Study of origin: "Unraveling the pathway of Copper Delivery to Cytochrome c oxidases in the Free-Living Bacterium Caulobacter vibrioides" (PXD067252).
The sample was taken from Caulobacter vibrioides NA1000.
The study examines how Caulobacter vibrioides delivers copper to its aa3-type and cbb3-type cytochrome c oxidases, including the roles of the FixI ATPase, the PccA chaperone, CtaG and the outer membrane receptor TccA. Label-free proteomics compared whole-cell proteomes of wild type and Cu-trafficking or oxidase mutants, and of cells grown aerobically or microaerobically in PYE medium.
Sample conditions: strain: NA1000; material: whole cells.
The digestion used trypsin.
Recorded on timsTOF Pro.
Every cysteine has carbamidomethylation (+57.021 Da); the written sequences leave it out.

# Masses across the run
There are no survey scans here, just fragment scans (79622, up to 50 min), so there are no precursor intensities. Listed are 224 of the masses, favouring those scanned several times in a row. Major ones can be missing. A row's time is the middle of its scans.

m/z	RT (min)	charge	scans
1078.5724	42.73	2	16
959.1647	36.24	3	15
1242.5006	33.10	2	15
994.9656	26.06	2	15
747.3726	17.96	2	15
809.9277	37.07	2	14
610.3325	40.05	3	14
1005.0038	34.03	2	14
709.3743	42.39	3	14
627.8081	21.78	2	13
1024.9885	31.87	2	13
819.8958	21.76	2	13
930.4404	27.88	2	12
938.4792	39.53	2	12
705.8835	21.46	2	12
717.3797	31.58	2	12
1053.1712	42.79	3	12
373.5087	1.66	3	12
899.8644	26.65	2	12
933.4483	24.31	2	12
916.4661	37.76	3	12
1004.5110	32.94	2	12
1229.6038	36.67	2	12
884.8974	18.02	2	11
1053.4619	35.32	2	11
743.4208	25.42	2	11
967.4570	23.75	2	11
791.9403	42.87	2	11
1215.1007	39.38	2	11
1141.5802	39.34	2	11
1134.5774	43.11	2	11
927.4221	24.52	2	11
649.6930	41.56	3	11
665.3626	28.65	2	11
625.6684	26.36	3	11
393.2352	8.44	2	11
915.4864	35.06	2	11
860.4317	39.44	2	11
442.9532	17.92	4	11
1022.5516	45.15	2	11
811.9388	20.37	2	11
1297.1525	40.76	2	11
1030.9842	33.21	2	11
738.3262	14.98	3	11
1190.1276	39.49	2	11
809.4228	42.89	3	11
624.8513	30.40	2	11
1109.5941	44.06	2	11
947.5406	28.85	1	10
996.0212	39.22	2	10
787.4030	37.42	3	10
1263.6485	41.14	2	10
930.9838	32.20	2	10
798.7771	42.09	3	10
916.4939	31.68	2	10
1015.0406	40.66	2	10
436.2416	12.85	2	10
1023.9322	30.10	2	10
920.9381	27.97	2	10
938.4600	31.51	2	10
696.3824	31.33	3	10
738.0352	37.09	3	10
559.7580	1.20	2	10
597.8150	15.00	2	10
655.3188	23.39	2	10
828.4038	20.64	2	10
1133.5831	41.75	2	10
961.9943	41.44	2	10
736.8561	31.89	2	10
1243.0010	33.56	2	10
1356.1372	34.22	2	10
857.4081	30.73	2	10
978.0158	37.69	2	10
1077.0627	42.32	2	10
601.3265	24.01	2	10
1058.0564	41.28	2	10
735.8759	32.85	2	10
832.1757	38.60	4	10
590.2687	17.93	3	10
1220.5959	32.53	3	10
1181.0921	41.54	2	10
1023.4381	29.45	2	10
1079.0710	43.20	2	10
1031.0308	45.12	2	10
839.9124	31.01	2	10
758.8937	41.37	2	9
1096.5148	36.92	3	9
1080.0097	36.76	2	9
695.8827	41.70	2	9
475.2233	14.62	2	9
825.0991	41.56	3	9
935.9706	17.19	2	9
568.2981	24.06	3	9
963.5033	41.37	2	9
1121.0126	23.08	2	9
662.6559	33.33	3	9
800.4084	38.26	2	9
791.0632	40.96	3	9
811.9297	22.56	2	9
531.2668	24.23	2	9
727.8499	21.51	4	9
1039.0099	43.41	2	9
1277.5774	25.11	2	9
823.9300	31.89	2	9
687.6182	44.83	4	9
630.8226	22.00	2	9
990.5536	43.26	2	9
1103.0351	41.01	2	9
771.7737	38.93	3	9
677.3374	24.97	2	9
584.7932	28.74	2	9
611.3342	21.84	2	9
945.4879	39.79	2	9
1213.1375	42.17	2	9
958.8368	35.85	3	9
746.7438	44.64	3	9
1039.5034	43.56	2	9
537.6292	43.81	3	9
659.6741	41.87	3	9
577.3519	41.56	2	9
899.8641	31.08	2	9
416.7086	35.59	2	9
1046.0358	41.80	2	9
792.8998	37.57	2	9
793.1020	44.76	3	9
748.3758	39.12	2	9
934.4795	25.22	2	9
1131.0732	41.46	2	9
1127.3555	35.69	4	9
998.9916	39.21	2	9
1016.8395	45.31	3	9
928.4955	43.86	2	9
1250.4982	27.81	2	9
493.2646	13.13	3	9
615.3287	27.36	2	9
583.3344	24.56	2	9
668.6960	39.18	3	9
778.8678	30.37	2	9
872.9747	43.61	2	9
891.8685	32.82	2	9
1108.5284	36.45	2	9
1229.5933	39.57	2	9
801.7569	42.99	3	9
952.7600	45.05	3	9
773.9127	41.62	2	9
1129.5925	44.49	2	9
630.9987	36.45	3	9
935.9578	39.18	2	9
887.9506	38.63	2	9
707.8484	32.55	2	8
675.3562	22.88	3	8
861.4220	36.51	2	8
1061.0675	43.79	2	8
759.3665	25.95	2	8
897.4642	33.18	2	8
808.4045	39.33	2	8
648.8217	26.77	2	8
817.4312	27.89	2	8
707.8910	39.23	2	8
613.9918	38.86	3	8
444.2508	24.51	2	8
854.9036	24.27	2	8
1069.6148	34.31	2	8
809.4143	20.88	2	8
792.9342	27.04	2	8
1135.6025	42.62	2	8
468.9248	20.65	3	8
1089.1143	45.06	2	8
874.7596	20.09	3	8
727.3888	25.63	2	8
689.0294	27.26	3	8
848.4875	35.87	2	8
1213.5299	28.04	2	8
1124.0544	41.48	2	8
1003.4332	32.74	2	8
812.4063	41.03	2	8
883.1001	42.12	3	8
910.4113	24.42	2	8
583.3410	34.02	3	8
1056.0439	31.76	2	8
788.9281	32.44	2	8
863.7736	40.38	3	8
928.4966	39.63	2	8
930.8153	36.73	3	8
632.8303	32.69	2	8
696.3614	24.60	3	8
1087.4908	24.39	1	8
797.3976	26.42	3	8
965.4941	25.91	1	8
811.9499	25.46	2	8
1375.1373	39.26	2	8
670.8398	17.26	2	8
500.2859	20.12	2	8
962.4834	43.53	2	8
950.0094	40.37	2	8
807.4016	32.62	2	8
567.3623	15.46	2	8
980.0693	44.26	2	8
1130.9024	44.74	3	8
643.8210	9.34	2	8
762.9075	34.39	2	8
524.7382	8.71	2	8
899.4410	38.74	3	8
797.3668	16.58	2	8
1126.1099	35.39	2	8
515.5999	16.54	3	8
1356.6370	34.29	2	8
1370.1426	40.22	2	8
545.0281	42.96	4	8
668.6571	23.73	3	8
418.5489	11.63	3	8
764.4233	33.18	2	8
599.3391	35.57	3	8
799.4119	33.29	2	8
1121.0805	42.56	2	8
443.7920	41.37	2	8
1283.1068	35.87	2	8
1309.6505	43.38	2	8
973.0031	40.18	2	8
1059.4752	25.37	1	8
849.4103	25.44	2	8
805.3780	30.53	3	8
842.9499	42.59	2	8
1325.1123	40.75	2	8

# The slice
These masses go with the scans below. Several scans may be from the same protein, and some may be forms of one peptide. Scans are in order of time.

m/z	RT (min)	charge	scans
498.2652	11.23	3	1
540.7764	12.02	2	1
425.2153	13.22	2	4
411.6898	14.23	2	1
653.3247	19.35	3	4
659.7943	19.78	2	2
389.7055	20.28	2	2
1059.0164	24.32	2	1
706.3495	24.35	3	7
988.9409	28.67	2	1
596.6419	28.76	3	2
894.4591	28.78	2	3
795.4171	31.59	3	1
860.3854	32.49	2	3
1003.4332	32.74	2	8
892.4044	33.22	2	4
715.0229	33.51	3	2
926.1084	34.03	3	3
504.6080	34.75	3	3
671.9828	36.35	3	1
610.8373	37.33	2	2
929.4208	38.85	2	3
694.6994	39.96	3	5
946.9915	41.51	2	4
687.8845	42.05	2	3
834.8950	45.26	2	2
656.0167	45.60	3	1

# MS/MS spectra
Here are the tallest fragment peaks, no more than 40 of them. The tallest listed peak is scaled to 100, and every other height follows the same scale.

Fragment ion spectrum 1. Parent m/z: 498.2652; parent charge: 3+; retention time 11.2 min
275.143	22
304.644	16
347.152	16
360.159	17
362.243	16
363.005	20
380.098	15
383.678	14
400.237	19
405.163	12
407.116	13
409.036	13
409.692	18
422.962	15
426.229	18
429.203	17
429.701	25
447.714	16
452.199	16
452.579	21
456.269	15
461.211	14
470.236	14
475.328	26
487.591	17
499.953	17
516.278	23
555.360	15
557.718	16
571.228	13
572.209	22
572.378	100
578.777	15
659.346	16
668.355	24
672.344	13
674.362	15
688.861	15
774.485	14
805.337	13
Matches:
1) TGSCKGQTTPISKK (prob. 90%)
Protein: TonB-dependent outer membrane receptor (CCNA_01155, A0A0H3C8S1)
Annotation:
ion	m/z
b7(2+)	360.159
y3	362.243
b9-18(2+)	452.199
b9(2+)	461.211
y4	475.328
y5-17	555.360
y5	572.378
y12-17(2+)	659.346
y7	774.485

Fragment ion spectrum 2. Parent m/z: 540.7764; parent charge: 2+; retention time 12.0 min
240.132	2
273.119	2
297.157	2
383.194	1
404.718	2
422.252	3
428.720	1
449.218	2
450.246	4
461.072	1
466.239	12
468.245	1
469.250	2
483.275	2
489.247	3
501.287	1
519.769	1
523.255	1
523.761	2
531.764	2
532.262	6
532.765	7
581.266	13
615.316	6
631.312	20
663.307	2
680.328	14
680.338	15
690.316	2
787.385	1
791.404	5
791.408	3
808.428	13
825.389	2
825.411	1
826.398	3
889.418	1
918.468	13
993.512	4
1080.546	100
Matches:
1) SGQKVDYQR (prob. 99%)
Protein: TonB-dependent outer membrane receptor (CCNA_01155, A0A0H3C8S1)
Annotation:
ion	m/z
b3	273.119
y6(2+)	404.718
y3-17	449.218
y3	466.239
precursor-18(2+)	531.764
precursor-17(2+)	532.262
precursor-17(2+) isotope	532.765
y4	581.266
y5-17	663.307
y5	680.338
y6-17	791.404
y6	808.428
y7-18	918.468
y8	993.512
precursor	1080.546

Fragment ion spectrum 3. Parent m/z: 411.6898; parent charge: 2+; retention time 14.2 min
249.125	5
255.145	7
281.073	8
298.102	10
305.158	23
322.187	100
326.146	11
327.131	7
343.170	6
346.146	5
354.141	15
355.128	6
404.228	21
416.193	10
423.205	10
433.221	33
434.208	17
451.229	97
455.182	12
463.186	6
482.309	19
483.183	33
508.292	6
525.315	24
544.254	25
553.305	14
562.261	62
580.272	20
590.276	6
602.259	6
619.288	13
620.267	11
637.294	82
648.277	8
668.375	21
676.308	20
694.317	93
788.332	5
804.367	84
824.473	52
Matches:
1) QGGEEFR (prob. 99%)
Protein: TonB-dependent outer membrane receptor (CCNA_01155, A0A0H3C8S1)
Annotation:
ion	m/z
y2-17	305.158
y2	322.187
b4-18	354.141
b4-17	355.128
y3-18	433.221
y3-17	434.208
y3	451.229
internal GEEF	463.186
b5-18	483.183
y4-18	562.261
y4	580.272
y5-18	619.288
y5-17	620.267
y5	637.294
y6-18	676.308
y6	694.317

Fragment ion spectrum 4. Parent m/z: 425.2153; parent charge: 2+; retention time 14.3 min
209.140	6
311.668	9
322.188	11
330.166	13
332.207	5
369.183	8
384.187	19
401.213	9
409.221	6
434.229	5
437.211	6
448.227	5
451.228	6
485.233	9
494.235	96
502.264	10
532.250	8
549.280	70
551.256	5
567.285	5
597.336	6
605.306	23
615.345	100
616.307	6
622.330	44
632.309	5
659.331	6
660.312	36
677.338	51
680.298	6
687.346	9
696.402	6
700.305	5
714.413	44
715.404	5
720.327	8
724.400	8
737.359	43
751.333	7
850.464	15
Matches:
1) ATQGT(-18.01)SFR (prob. 80%)
2) ATQGTS(-18.01)FR (prob. 5%)
The peaks do not settle the modification site.
Protein: TonB-dependent outer membrane receptor (CCNA_01155, A0A0H3C8S1)
Annotation for the first candidate:
ion	m/z
y2	322.188
y6-18(2+)	330.166
y3	409.221
y5-17	532.250
y5	549.280
y6-18	659.331
y6-17	660.312
y6	677.338

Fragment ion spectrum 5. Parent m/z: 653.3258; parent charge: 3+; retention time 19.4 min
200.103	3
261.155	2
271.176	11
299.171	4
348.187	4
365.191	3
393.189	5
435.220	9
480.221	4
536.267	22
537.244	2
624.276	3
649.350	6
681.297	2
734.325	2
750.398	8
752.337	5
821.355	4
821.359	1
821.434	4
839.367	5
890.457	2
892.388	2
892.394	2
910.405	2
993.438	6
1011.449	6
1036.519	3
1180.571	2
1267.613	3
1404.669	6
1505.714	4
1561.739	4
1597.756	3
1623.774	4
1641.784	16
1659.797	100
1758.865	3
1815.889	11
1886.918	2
Matches:
1) AAGVPGTHSGSGASATITSSGGK (prob. 95%)
2) AAGVPGTHSGAGSSATITSSGGK (prob. 5%)
The evidence is split between these peptides.
Protein: TonB-dependent outer membrane receptor (CCNA_01155, A0A0H3C8S1)
Annotation for the first candidate:
ion	m/z
b3	200.103
y3	261.155
a4	271.176
b4	299.171
y4	348.187
internal PGTH	393.189
y5	435.220
internal PGTHS	480.221
y6	536.267
internal PGTHSG	537.244
y7	649.350
y8	750.398
y9	821.434
y10-18	890.457
y12	1036.519
y14	1180.571
y15	1267.613
y16	1404.669
y17	1505.714
y19-18	1641.784
y19	1659.797
y20	1758.865
y21	1815.889
y22	1886.918

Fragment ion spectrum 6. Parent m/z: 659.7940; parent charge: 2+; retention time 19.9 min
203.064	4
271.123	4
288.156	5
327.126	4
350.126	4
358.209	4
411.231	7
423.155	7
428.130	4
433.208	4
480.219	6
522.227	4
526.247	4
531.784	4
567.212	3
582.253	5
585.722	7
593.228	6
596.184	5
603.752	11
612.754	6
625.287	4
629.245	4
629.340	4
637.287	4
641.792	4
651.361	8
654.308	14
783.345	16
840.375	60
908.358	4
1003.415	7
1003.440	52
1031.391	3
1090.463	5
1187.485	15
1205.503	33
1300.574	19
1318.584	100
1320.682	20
Matches:
1) IN(+0.98)SYGEQDTYK (prob. 99%)
Protein: TonB-dependent outer membrane receptor (CCNA_01155, A0A0H3C8S1)
Annotation:
ion	m/z
internal N(+0.98)S	203.064
a3	288.156
y3	411.231
y4	526.247
y5-17	637.287
y5	654.308
y6	783.345
y7	840.375
b8	908.358
y8	1003.440
y9	1090.463
y10-18	1187.485
y10	1205.503
precursor	1318.584

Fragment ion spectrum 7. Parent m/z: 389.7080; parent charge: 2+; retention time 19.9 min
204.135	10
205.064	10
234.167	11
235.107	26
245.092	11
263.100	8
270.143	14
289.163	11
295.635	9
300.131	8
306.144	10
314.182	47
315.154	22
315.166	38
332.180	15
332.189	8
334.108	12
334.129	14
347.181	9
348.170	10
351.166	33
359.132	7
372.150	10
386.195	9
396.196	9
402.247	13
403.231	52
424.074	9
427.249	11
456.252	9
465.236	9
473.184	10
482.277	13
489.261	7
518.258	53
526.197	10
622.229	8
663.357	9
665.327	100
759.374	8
Matches:
1) LFDAQGK (prob. 50%)
2) IFDAQGK (prob. 50%)
The I/L forms fit the peaks equally well.
Protein: TonB-dependent outer membrane receptor (CCNA_01155, A0A0H3C8S1)
Annotation for the first candidate:
ion	m/z
y2	204.135
y3-18	314.182
y3-17	315.166
internal DAQG	372.150
y4	403.231
y5	518.258
y6	665.327

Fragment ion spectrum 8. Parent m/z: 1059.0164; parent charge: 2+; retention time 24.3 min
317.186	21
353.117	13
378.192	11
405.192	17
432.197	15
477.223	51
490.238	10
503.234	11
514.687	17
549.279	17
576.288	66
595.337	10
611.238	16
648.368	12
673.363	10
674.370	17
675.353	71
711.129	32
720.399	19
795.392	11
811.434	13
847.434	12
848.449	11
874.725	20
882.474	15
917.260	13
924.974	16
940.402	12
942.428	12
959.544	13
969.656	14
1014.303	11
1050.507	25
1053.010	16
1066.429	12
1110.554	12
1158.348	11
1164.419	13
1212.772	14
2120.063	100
Matches:
1) GPNHAVVTACATGAHAIGDAAR (prob. 90%)
Protein: 3-oxoacyl-[acyl-carrier-protein] synthase 2 (CCNA_01750, A0A0H3CA77)
Annotation:
ion	m/z
b5	477.223
b6	576.288
y7	673.363
b7	675.353
b9	847.434
y19(2+)	924.974
precursor-17(2+)	1050.507
y12	1110.554

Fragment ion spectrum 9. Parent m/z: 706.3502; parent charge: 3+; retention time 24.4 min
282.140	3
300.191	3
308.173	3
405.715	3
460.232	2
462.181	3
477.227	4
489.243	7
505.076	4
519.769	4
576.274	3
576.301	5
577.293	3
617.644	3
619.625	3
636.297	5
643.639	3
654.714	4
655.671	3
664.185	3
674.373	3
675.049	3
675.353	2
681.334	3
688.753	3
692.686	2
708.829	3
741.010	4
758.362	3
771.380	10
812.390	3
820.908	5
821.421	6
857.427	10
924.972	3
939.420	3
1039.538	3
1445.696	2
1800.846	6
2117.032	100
Same neutral mass as scan 8, in a different charge state and at about the same time. Shared peaks include scan 8's b5, b7 and y19(2+).
Matches:
1) GPNHAVVTACATGAHAIGDAAR (prob. 90%)
Protein: 3-oxoacyl-[acyl-carrier-protein] synthase 2 (CCNA_01750, A0A0H3CA77)
Annotation:
ion	m/z
internal VVT	300.191
internal HAV	308.173
y8(2+)	405.715
b5	477.227
y5	489.243
b7	675.353
b16(2+)	758.362
y16(2+)	771.380
y17-17(2+)	812.390
y17(2+)	820.908
y19(2+)	924.972
y11	1039.538
b19	1800.846
precursor	2117.032

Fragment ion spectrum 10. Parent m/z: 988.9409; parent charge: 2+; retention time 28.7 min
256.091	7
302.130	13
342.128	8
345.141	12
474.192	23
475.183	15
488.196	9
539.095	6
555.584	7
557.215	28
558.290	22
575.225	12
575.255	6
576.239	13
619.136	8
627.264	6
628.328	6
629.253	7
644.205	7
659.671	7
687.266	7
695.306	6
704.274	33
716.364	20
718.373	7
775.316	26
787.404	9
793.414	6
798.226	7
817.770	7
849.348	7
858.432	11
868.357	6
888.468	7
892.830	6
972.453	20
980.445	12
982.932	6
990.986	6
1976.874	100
Matches:
1) ASDAETEATQN(+0.98)AAGTTFYK (prob. 65%)
2) ASDAETEATQ(+0.98)NAAGTTFYK (prob. 25%)
3) ASDAETEATQNAAGTTFYK isolated at M+1 (prob. 5%)
Protein: TonB-dependent outer membrane receptor (CCNA_01155, A0A0H3C8S1)
Annotation for the first candidate:
ion	m/z
b3-18	256.091
b4	345.141
b5	474.192
b6-18	557.215
y4	558.290
b6	575.225
b7	704.274
y6	716.364
b8	775.316
y7	787.404
y8	858.432
precursor-17(2+)	980.445
precursor	1976.874

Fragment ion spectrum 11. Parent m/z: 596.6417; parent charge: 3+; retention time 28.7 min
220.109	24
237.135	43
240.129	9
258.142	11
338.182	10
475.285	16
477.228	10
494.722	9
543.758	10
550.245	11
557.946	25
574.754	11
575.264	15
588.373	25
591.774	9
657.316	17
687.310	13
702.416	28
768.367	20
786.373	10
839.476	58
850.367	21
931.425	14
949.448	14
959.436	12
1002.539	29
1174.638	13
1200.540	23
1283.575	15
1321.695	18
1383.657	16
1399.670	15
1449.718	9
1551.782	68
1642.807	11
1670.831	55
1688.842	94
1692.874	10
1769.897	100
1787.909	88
Matches:
1) VHTEFTAYHNISLQK (prob. 50%)
2) VHTEFTAYHNLSLQK (prob. 50%)
The I/L forms fit the peaks equally well.
Protein: TonB-dependent outer membrane receptor (CCNA_01155, A0A0H3C8S1)
Annotation for the first candidate:
ion	m/z
b2	237.135
y2-17	258.142
b3	338.182
y4	475.285
b9(2+)	543.758
y5	588.373
b10-18(2+)	591.774
b11(2+)	657.316
y6	702.416
b7-18	768.367
b7	786.373
y7	839.476
b8-18	931.425
b8	949.448
y8	1002.539
y10	1174.638
b10	1200.540
y11	1321.695
y13	1551.782
y14-18	1670.831
y14	1688.842
precursor	1787.909

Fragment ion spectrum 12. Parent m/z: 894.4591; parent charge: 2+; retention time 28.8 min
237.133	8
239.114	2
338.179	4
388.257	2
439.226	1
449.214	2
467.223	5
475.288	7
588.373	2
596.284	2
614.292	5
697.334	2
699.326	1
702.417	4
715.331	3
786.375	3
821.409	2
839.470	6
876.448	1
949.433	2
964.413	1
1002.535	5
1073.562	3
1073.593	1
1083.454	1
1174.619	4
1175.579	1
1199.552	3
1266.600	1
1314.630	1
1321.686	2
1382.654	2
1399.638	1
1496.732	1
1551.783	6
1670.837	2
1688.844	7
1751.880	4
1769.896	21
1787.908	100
Matches:
1) VHTEFTAYHNISLQK (prob. 50%)
2) VHTEFTAYHNLSLQK (prob. 50%)
The I/L forms fit the peaks equally well.
Protein: TonB-dependent outer membrane receptor (CCNA_01155, A0A0H3C8S1)
Annotation for the first candidate:
ion	m/z
b2	237.133
b3	338.179
y3	388.257
a4	439.226
b4-18	449.214
b4	467.223
y4	475.288
y5	588.373
b5-18	596.284
b5	614.292
b6-18	697.334
y6	702.417
b6	715.331
b7	786.375
b14(2+)	821.409
y7	839.470
b8	949.433
y8	1002.535
y9	1073.562
y10	1174.619
y11	1321.686
b12-18	1382.654
b13-17	1496.732
y13	1551.783
y14-18	1670.837
y14	1688.844
precursor	1787.908

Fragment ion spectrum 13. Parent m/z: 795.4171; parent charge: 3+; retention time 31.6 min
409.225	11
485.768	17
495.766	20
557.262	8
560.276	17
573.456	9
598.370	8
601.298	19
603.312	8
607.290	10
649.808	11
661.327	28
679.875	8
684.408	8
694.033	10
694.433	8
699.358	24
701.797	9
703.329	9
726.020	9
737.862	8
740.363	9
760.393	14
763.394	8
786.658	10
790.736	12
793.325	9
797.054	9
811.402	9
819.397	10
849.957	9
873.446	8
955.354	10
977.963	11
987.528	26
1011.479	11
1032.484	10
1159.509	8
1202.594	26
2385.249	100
Matches:
1) IKRNEFNSPDPVQVVTAEQGR (prob. 90%)
Protein: TonB-dependent outer membrane receptor (CCNA_01155, A0A0H3C8S1)
Annotation:
ion	m/z
y5	560.276
b10(2+)	601.298
y6	661.327
b12(2+)	699.358
y7	760.393
b13(2+)	763.394
y9	987.528

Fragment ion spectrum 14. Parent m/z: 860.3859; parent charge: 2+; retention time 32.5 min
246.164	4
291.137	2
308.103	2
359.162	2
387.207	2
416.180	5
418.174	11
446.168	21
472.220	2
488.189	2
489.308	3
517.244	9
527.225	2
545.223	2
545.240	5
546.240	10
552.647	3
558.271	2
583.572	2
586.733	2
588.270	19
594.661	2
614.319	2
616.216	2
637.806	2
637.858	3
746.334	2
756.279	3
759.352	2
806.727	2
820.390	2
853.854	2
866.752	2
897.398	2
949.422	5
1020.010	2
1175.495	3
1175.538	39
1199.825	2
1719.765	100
Matches:
1) DSGWVPETDEDKWR (prob. 90%)
Protein: 3-oxoacyl-[acyl-carrier-protein] synthase 2 (CCNA_01750, A0A0H3CA77)
Annotation:
ion	m/z
a4	418.174
b4	446.168
a5	517.244
b5-18	527.225
b5	545.240
y9(2+)	588.270
y10(2+)	637.806
y12(2+)	759.352
y7	949.422
y9	1175.538
precursor	1719.765

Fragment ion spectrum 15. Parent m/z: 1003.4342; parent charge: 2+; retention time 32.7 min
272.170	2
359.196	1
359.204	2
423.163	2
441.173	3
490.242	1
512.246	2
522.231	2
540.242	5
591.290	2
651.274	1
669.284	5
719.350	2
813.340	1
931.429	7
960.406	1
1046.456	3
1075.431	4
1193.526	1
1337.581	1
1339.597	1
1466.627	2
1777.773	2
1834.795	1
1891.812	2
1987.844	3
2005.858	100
Matches:
1) GGGGPDVEGSFDPDQTMSPR (prob. 99%)
Protein: 3-oxoacyl-[acyl-carrier-protein] synthase 2 (CCNA_01750, A0A0H3CA77)
Annotation:
ion	m/z
y2	272.170
y3	359.204
b6-18	423.163
b6	441.173
y4	490.242
a7	512.246
b7-18	522.231
b7	540.242
y5	591.290
b8-18	651.274
b8	669.284
y6	719.350
b10	813.340
y8	931.429
b11	960.406
y9	1046.456
b12	1075.431
y10	1193.526
y12	1337.581
y13	1466.627
y16	1777.773
y17	1834.795
y18	1891.812
precursor	2005.858

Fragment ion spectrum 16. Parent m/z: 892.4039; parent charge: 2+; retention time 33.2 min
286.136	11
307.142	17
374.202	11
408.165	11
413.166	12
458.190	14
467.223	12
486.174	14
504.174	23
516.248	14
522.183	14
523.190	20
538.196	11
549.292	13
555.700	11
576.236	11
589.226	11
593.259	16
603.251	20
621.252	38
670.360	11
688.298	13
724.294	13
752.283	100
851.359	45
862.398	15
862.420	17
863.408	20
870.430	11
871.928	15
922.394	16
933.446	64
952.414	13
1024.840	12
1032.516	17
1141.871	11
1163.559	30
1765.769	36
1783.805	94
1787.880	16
Matches:
1) YGDADVMVAGGAEAAVCK (prob. 90%)
Protein: 3-oxoacyl-[acyl-carrier-protein] synthase 2 (CCNA_01750, A0A0H3CA77)
Annotation:
ion	m/z
y2	307.142
y10(2+)	467.223
b5-18	504.174
b5	522.183
a6	593.259
b6	621.252
a7	724.294
b7	752.283
b8	851.359
y9	862.398
b9	922.394
y10	933.446
y11	1032.516
y12	1163.559
precursor	1783.805

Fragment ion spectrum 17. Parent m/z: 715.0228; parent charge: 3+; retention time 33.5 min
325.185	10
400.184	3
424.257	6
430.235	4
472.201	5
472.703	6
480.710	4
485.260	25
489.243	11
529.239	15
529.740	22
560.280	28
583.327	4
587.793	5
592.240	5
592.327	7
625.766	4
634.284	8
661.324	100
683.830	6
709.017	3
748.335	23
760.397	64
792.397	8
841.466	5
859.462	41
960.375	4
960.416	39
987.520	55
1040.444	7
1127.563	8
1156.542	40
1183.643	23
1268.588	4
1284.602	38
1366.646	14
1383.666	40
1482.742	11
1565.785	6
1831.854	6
Relative to scan 13, this peptide measures about 241.18 Da lighter. Recurring here: scan 13's y5, y6, y7 and y9. Shifted by that mass, divided by the ion's charge: that scan's b10(2+) to 480.710 (b8(2+) here).
Matches:
1) RNEFNSPDPVQVVTAEQGR (prob. 99%)
Protein: TonB-dependent outer membrane receptor (CCNA_01155, A0A0H3C8S1)
Annotation:
ion	m/z
internal PVQ	325.185
internal PVQV	424.257
y8(2+)	430.235
b8-17(2+)	472.201
b8-17(2+) isotope	472.703
b8(2+)	480.710
y9-18(2+)	485.260
y4	489.243
b9(2+)	529.239
y5	560.280
y11-18(2+)	583.327
y11(2+)	592.327
b11-17(2+)	634.284
y6	661.324
b12-17(2+)	683.830
precursor-18(3+)	709.017
b6	748.335
y7	760.397
b14(2+)	792.397
y8	859.462
b8	960.416
y9	987.520
b9-17	1040.444
b10	1156.542
y11	1183.643
b11	1284.602
b12-17	1366.646
b12	1383.666
b13	1482.742
b14-18	1565.785

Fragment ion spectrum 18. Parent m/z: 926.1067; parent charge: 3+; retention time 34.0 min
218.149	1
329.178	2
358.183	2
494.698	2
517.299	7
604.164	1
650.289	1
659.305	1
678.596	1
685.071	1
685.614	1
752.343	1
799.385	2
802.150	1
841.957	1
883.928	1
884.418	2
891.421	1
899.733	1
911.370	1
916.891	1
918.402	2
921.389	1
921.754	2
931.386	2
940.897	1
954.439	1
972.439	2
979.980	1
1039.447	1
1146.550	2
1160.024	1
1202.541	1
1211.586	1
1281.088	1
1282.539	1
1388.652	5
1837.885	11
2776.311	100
Matches:
1) DAGLQPSDIDYVNAHGTSTMADGIEAK (prob. 55%)
2) something else (prob. 45%)
Protein: a variant or close relative of 3-oxoacyl-[acyl-carrier-protein] synthase 2 (CCNA_01750, A0A0H3CA77), if the peptide is right
Annotation:
ion	m/z
y2	218.149
y3-18	329.178
y5	517.299
y13(2+)	659.305
b13	1388.652

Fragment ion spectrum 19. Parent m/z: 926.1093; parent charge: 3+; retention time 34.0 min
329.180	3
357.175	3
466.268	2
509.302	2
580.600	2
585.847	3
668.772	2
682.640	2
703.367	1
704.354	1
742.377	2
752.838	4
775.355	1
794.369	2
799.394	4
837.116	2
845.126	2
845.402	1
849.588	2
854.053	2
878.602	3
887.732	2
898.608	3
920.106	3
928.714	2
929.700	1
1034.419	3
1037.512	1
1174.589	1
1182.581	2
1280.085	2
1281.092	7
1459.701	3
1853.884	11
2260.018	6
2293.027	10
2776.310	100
Matches:
1) DAGLKPSDINYVN(+0.98)AHGTSTMADGIEAK (prob. 45%)
2) DAGLKPSDIN(+0.98)YVNAHGTSTMADGIEAK (prob. 10%)
3) something else (prob. 45%)
The peaks do not settle the modification site.
Protein: 3-oxoacyl-[acyl-carrier-protein] synthase 2 (CCNA_01750, A0A0H3CA77), if the peptide is right
Annotation for the first candidate:
ion	m/z
y3-18	329.180
b4	357.175
y7	703.367
precursor-18(3+)	920.106
b11	1174.589
b25(2+)	1280.085
b14	1459.701
b22	2260.018
precursor	2776.310

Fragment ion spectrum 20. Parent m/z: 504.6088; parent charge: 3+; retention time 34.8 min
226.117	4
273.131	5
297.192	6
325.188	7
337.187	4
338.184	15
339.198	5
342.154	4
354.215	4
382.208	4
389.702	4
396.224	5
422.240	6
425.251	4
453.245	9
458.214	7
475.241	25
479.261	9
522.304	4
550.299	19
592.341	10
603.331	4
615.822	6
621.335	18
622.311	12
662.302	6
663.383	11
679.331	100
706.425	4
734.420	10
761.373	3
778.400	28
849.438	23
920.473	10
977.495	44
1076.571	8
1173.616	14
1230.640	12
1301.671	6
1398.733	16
Matches:
1) LPAGPVGAAVGFHYR (prob. 99%)
Protein: TonB-dependent outer membrane receptor (CCNA_01155, A0A0H3C8S1)
Annotation:
ion	m/z
internal PAG	226.117
internal AGPV	325.188
y2	338.184
b4	339.198
internal GFH	342.154
y6(2+)	389.702
internal PVGAA	396.224
internal PAGPV	422.240
y3-17	458.214
y3	475.241
internal PAGPVG	479.261
b7	592.341
y12(2+)	615.822
y4	622.311
y5-17	662.302
b8	663.383
y5	679.331
a9	706.425
b9	734.420
y6-17	761.373
y6	778.400
y7	849.438
y8	920.473
y9	977.495
y10	1076.571
y11	1173.616
y12	1230.640
y13	1301.671
y14	1398.733

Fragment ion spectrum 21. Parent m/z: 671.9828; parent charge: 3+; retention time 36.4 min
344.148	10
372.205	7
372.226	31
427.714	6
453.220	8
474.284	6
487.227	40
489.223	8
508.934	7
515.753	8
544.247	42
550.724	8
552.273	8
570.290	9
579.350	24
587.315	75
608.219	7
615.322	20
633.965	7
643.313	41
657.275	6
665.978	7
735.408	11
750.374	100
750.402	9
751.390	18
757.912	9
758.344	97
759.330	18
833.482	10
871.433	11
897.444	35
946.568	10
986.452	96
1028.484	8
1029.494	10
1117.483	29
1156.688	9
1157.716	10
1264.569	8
Matches:
1) RNTDGVDLDMFYSQPQK (prob. 99%)
Protein: TonB-dependent outer membrane receptor (CCNA_01155, A0A0H3C8S1)
Annotation:
ion	m/z
b3	372.205
y3	372.226
b4	487.227
b5	544.247
y5-17	570.290
y5	587.315
a6	615.322
b6	643.313
precursor-18(3+)	665.978
y6	750.374
b7	758.344
b8	871.433
y7	897.444
b9	986.452
y8	1028.484
y8 isotope	1029.494
b10	1117.483
b11	1264.569

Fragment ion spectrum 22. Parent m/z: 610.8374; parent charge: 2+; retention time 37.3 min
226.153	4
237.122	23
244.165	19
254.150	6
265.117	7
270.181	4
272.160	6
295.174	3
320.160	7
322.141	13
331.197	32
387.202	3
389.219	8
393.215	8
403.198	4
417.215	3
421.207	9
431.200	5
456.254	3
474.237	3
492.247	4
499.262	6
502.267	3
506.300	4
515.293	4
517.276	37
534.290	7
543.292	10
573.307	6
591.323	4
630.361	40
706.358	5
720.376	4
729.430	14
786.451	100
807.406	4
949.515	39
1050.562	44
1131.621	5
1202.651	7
Matches:
1) AVTYGVIWSPK (prob. 99%)
Protein: TonB-dependent outer membrane receptor (CCNA_01155, A0A0H3C8S1)
Annotation:
ion	m/z
y2-18	226.153
internal TY-28	237.122
y2	244.165
b3-18	254.150
internal TY	265.117
internal GVI	270.181
b3	272.160
internal YGV	320.160
internal TYG	322.141
y3	331.197
internal IWS	387.202
b4-18	417.215
internal VTYG	421.207
b5-18	474.237
b5	492.247
y4-18	499.262
y4	517.276
b6-18	573.307
y5	630.361
y6	729.430
y7	786.451
y8	949.515
y9	1050.562
y10-18	1131.621

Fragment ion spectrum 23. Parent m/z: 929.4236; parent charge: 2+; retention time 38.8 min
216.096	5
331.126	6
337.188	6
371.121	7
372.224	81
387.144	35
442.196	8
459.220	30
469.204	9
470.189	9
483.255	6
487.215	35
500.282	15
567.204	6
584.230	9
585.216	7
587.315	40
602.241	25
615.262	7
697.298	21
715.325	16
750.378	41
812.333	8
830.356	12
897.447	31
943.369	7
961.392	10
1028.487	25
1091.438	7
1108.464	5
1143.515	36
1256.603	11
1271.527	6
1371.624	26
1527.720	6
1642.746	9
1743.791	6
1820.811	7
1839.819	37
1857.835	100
Against scan 21, this peptide measures about 156.09 Da lighter. Shared peaks include that scan's y3, y5, y6, y7 and y8. Moved by the same mass: that scan's b4 to 331.126 (b3 here), b6 to 487.215 (b5 here), b7 to 602.241 (b6 here), b8 to 715.325 (b7 here), b9 to 830.356 (b8 here).
Matches:
1) NTDGVDLDMFYSQPQK (prob. 99%)
Protein: TonB-dependent outer membrane receptor (CCNA_01155, A0A0H3C8S1)
Annotation:
ion	m/z
b2	216.096
b3	331.126
b4-17	371.121
y3	372.224
a5	459.220
b5-18	469.204
b5-17	470.189
y4-17	483.255
b5	487.215
y4	500.282
b6-18	584.230
b6-17	585.216
y5	587.315
b6	602.241
b7	715.325
y6	750.378
b8	830.356
y7	897.447
b9	961.392
y8	1028.487
b10-17	1091.438
b10	1108.464
y9	1143.515
y10	1256.603
b11	1271.527
y11	1371.624
y13	1527.720
y14	1642.746
y15	1743.791
precursor	1857.835

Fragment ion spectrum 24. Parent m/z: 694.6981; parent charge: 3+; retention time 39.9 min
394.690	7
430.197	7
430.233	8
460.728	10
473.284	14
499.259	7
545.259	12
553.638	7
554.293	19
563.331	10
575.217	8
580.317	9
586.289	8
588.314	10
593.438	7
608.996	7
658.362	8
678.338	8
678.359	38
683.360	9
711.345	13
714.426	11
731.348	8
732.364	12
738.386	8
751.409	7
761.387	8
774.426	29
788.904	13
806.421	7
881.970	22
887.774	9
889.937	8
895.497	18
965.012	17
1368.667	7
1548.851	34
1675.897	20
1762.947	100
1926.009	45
Matches:
1) GVYSQDVILKDSVDIGAFR (prob. 90%)
Protein: TonB-dependent outer membrane receptor (CCNA_01155, A0A0H3C8S1)
Annotation:
ion	m/z
internal SQDV	430.197
internal KDSV	430.233
y10(2+)	554.293
y5	563.331
y16(3+)	588.314
y6	678.359
y14(2+)	774.426
y16(2+)	881.970
y15	1675.897
y16	1762.947
y17	1926.009

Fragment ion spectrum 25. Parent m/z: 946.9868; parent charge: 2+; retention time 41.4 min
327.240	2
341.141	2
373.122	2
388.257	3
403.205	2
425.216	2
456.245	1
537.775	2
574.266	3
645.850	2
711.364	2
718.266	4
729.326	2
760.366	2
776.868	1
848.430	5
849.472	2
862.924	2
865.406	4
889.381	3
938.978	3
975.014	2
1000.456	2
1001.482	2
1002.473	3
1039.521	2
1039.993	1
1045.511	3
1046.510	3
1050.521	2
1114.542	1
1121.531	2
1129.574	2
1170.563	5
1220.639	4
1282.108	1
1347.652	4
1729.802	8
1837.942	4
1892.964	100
Matches:
1) KACVDVSWVTPDFLAGK (prob. 90%)
Protein: TonB-dependent outer membrane receptor (CCNA_01155, A0A0H3C8S1)
Annotation:
ion	m/z
y4	388.257
b5	574.266
b7	760.366
b16-17(2+)	865.406
b9	1045.511
b9 isotope	1046.510
y11	1220.639
b16-17	1729.802
precursor	1892.964

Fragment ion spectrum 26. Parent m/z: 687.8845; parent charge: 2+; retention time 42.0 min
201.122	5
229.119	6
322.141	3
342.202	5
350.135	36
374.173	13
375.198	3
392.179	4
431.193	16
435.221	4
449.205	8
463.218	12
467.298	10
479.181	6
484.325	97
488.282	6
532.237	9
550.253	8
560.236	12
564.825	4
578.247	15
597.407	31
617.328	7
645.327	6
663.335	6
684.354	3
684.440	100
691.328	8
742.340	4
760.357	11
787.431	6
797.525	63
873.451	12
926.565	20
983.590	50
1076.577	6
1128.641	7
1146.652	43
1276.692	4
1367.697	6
Matches:
1) EVYGELSIPVLR (prob. 99%)
Protein: TonB-dependent outer membrane receptor (CCNA_01155, A0A0H3C8S1)
Annotation:
ion	m/z
a2	201.122
b2	229.119
internal YGE	350.135
b3-18	374.173
b3	392.179
b4-18	431.193
b4	449.205
internal YGEL	463.218
y4-17	467.298
y4	484.325
a5	550.253
b5-18	560.236
y10-18(2+)	564.825
b5	578.247
y5	597.407
a6	663.335
y6	684.440
b6	691.328
b7-18	760.357
y7	797.525
y8	926.565
y9	983.590
y10-18	1128.641
y10	1146.652
Another precursor seems to contribute: ILDLIQHDAGLSVAEIAER (3+), giving b3 342.202, y3 375.198, y4 488.282, y5 617.328, y7 787.431, b10 1076.577, b12 1276.692, y13 1367.697

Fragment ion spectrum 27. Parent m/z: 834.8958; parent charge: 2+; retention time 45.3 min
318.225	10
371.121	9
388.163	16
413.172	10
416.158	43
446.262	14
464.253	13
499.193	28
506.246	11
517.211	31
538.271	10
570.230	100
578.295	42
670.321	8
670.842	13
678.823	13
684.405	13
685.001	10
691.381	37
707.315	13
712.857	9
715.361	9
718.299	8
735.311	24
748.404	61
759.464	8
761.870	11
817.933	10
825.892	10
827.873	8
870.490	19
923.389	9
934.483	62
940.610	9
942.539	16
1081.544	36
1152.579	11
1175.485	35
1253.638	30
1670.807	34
Matches:
1) NDWTAFWGINM(+15.99)IGK (prob. 99%)
Protein: TonB-dependent outer membrane receptor (CCNA_01155, A0A0H3C8S1)
Annotation:
ion	m/z
a3	388.163
b3	416.158
y4	464.253
b4-18	499.193
b5-18	570.230
y5	578.295
y7-64	684.405
y6	691.381
a6	707.315
b6	735.311
y7	748.404
precursor-18(2+)	825.892
y8-64	870.490
y8	934.483
y9	1081.544
y10	1152.579
y11	1253.638

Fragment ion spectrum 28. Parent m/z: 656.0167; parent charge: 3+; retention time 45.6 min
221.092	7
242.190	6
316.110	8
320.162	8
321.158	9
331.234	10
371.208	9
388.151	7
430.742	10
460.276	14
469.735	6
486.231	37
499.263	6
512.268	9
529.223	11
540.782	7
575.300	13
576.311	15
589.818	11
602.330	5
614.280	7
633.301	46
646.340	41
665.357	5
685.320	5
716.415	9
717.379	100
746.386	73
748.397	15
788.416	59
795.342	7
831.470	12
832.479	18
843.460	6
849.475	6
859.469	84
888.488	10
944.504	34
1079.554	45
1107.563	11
Matches:
1) RVDDFILYGVAAADEAIK (prob. 99%)
Protein: 3-oxoacyl-[acyl-carrier-protein] synthase 2 (CCNA_01750, A0A0H3CA77)
Annotation:
ion	m/z
internal YG	221.092
internal YGV	320.162
y3	331.234
b3	371.208
y4	460.276
b4	486.231
y5	575.300
b10(2+)	589.818
b5	633.301
y6	646.340
y7	717.379
b6	746.386
y8	788.416
a7	831.470
b7	859.469
y10	944.504
b9	1079.554
y11	1107.563

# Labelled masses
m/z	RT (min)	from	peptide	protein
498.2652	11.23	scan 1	TGSCKGQTTPISKK	TonB-dependent outer membrane receptor (A0A0H3C8S1)
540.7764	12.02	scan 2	SGQKVDYQR	TonB-dependent outer membrane receptor (A0A0H3C8S1)
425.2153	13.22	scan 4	ATQGT(-18.01)SFR (site uncertain)	TonB-dependent outer membrane receptor (A0A0H3C8S1)
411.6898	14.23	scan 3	QGGEEFR	TonB-dependent outer membrane receptor (A0A0H3C8S1)
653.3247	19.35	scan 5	AAGVPGTHSGSGASATITSSGGK	TonB-dependent outer membrane receptor (A0A0H3C8S1)
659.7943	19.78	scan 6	IN(+0.98)SYGEQDTYK	TonB-dependent outer membrane receptor (A0A0H3C8S1)
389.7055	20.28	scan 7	LFDAQGK (I or L uncertain)	TonB-dependent outer membrane receptor (A0A0H3C8S1)
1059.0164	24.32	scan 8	GPNHAVVTACATGAHAIGDAAR	3-oxoacyl-[acyl-carrier-protein] synthase 2 (A0A0H3CA77)
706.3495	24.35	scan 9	GPNHAVVTACATGAHAIGDAAR	3-oxoacyl-[acyl-carrier-protein] synthase 2 (A0A0H3CA77)
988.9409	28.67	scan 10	ASDAETEATQN(+0.98)AAGTTFYK (modification uncertain)	TonB-dependent outer membrane receptor (A0A0H3C8S1)
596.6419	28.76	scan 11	VHTEFTAYHNISLQK (I or L uncertain)	TonB-dependent outer membrane receptor (A0A0H3C8S1)
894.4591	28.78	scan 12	VHTEFTAYHNISLQK (I or L uncertain)	TonB-dependent outer membrane receptor (A0A0H3C8S1)
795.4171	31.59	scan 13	IKRNEFNSPDPVQVVTAEQGR	TonB-dependent outer membrane receptor (A0A0H3C8S1)
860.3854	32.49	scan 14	DSGWVPETDEDKWR	3-oxoacyl-[acyl-carrier-protein] synthase 2 (A0A0H3CA77)
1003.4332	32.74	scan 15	GGGGPDVEGSFDPDQTMSPR	3-oxoacyl-[acyl-carrier-protein] synthase 2 (A0A0H3CA77)
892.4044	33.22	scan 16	YGDADVMVAGGAEAAVCK	3-oxoacyl-[acyl-carrier-protein] synthase 2 (A0A0H3CA77)
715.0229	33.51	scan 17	RNEFNSPDPVQVVTAEQGR	TonB-dependent outer membrane receptor (A0A0H3C8S1)
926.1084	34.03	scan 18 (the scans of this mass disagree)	DAGLQPSDIDYVNAHGTSTMADGIEAK (uncertain)	a variant or close relative of 3-oxoacyl-[acyl-carrier-protein] synthase 2 (A0A0H3CA77), if the peptide is right
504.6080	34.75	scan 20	LPAGPVGAAVGFHYR	TonB-dependent outer membrane receptor (A0A0H3C8S1)
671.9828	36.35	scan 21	RNTDGVDLDMFYSQPQK	TonB-dependent outer membrane receptor (A0A0H3C8S1)
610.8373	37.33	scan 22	AVTYGVIWSPK	TonB-dependent outer membrane receptor (A0A0H3C8S1)
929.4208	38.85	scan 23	NTDGVDLDMFYSQPQK	TonB-dependent outer membrane receptor (A0A0H3C8S1)
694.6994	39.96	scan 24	GVYSQDVILKDSVDIGAFR	TonB-dependent outer membrane receptor (A0A0H3C8S1)
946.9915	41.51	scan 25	KACVDVSWVTPDFLAGK	TonB-dependent outer membrane receptor (A0A0H3C8S1)
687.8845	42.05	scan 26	EVYGELSIPVLR	TonB-dependent outer membrane receptor (A0A0H3C8S1)
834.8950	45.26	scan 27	NDWTAFWGINM(+15.99)IGK	TonB-dependent outer membrane receptor (A0A0H3C8S1)
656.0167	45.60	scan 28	RVDDFILYGVAAADEAIK	3-oxoacyl-[acyl-carrier-protein] synthase 2 (A0A0H3CA77)

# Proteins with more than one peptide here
- Scans 1, 2, 3, 4, 5, 6, 7, 10, 11, 12, 13, 17, 20, 21, 22, 23, 24, 25, 26 and 27: 19 peptides of TonB-dependent outer membrane receptor (CCNA_01155, A0A0H3C8S1). These scans cover residues 50-70, 182-205, 246-252, 422-430, 461-509, 544-558, 592-603, 622-632, 647-654, 700-722, 732-742 and 874-921 of its 977 residues.
- Scans 8, 9, 14, 15, 16 and 28: 5 peptides of 3-oxoacyl-[acyl-carrier-protein] synthase 2 (CCNA_01750, A0A0H3CA77). These scans cover residues 59-78, 82-113, 168-189 and 193-210 of its 426 residues. Scans 18 and 19 may belong here too.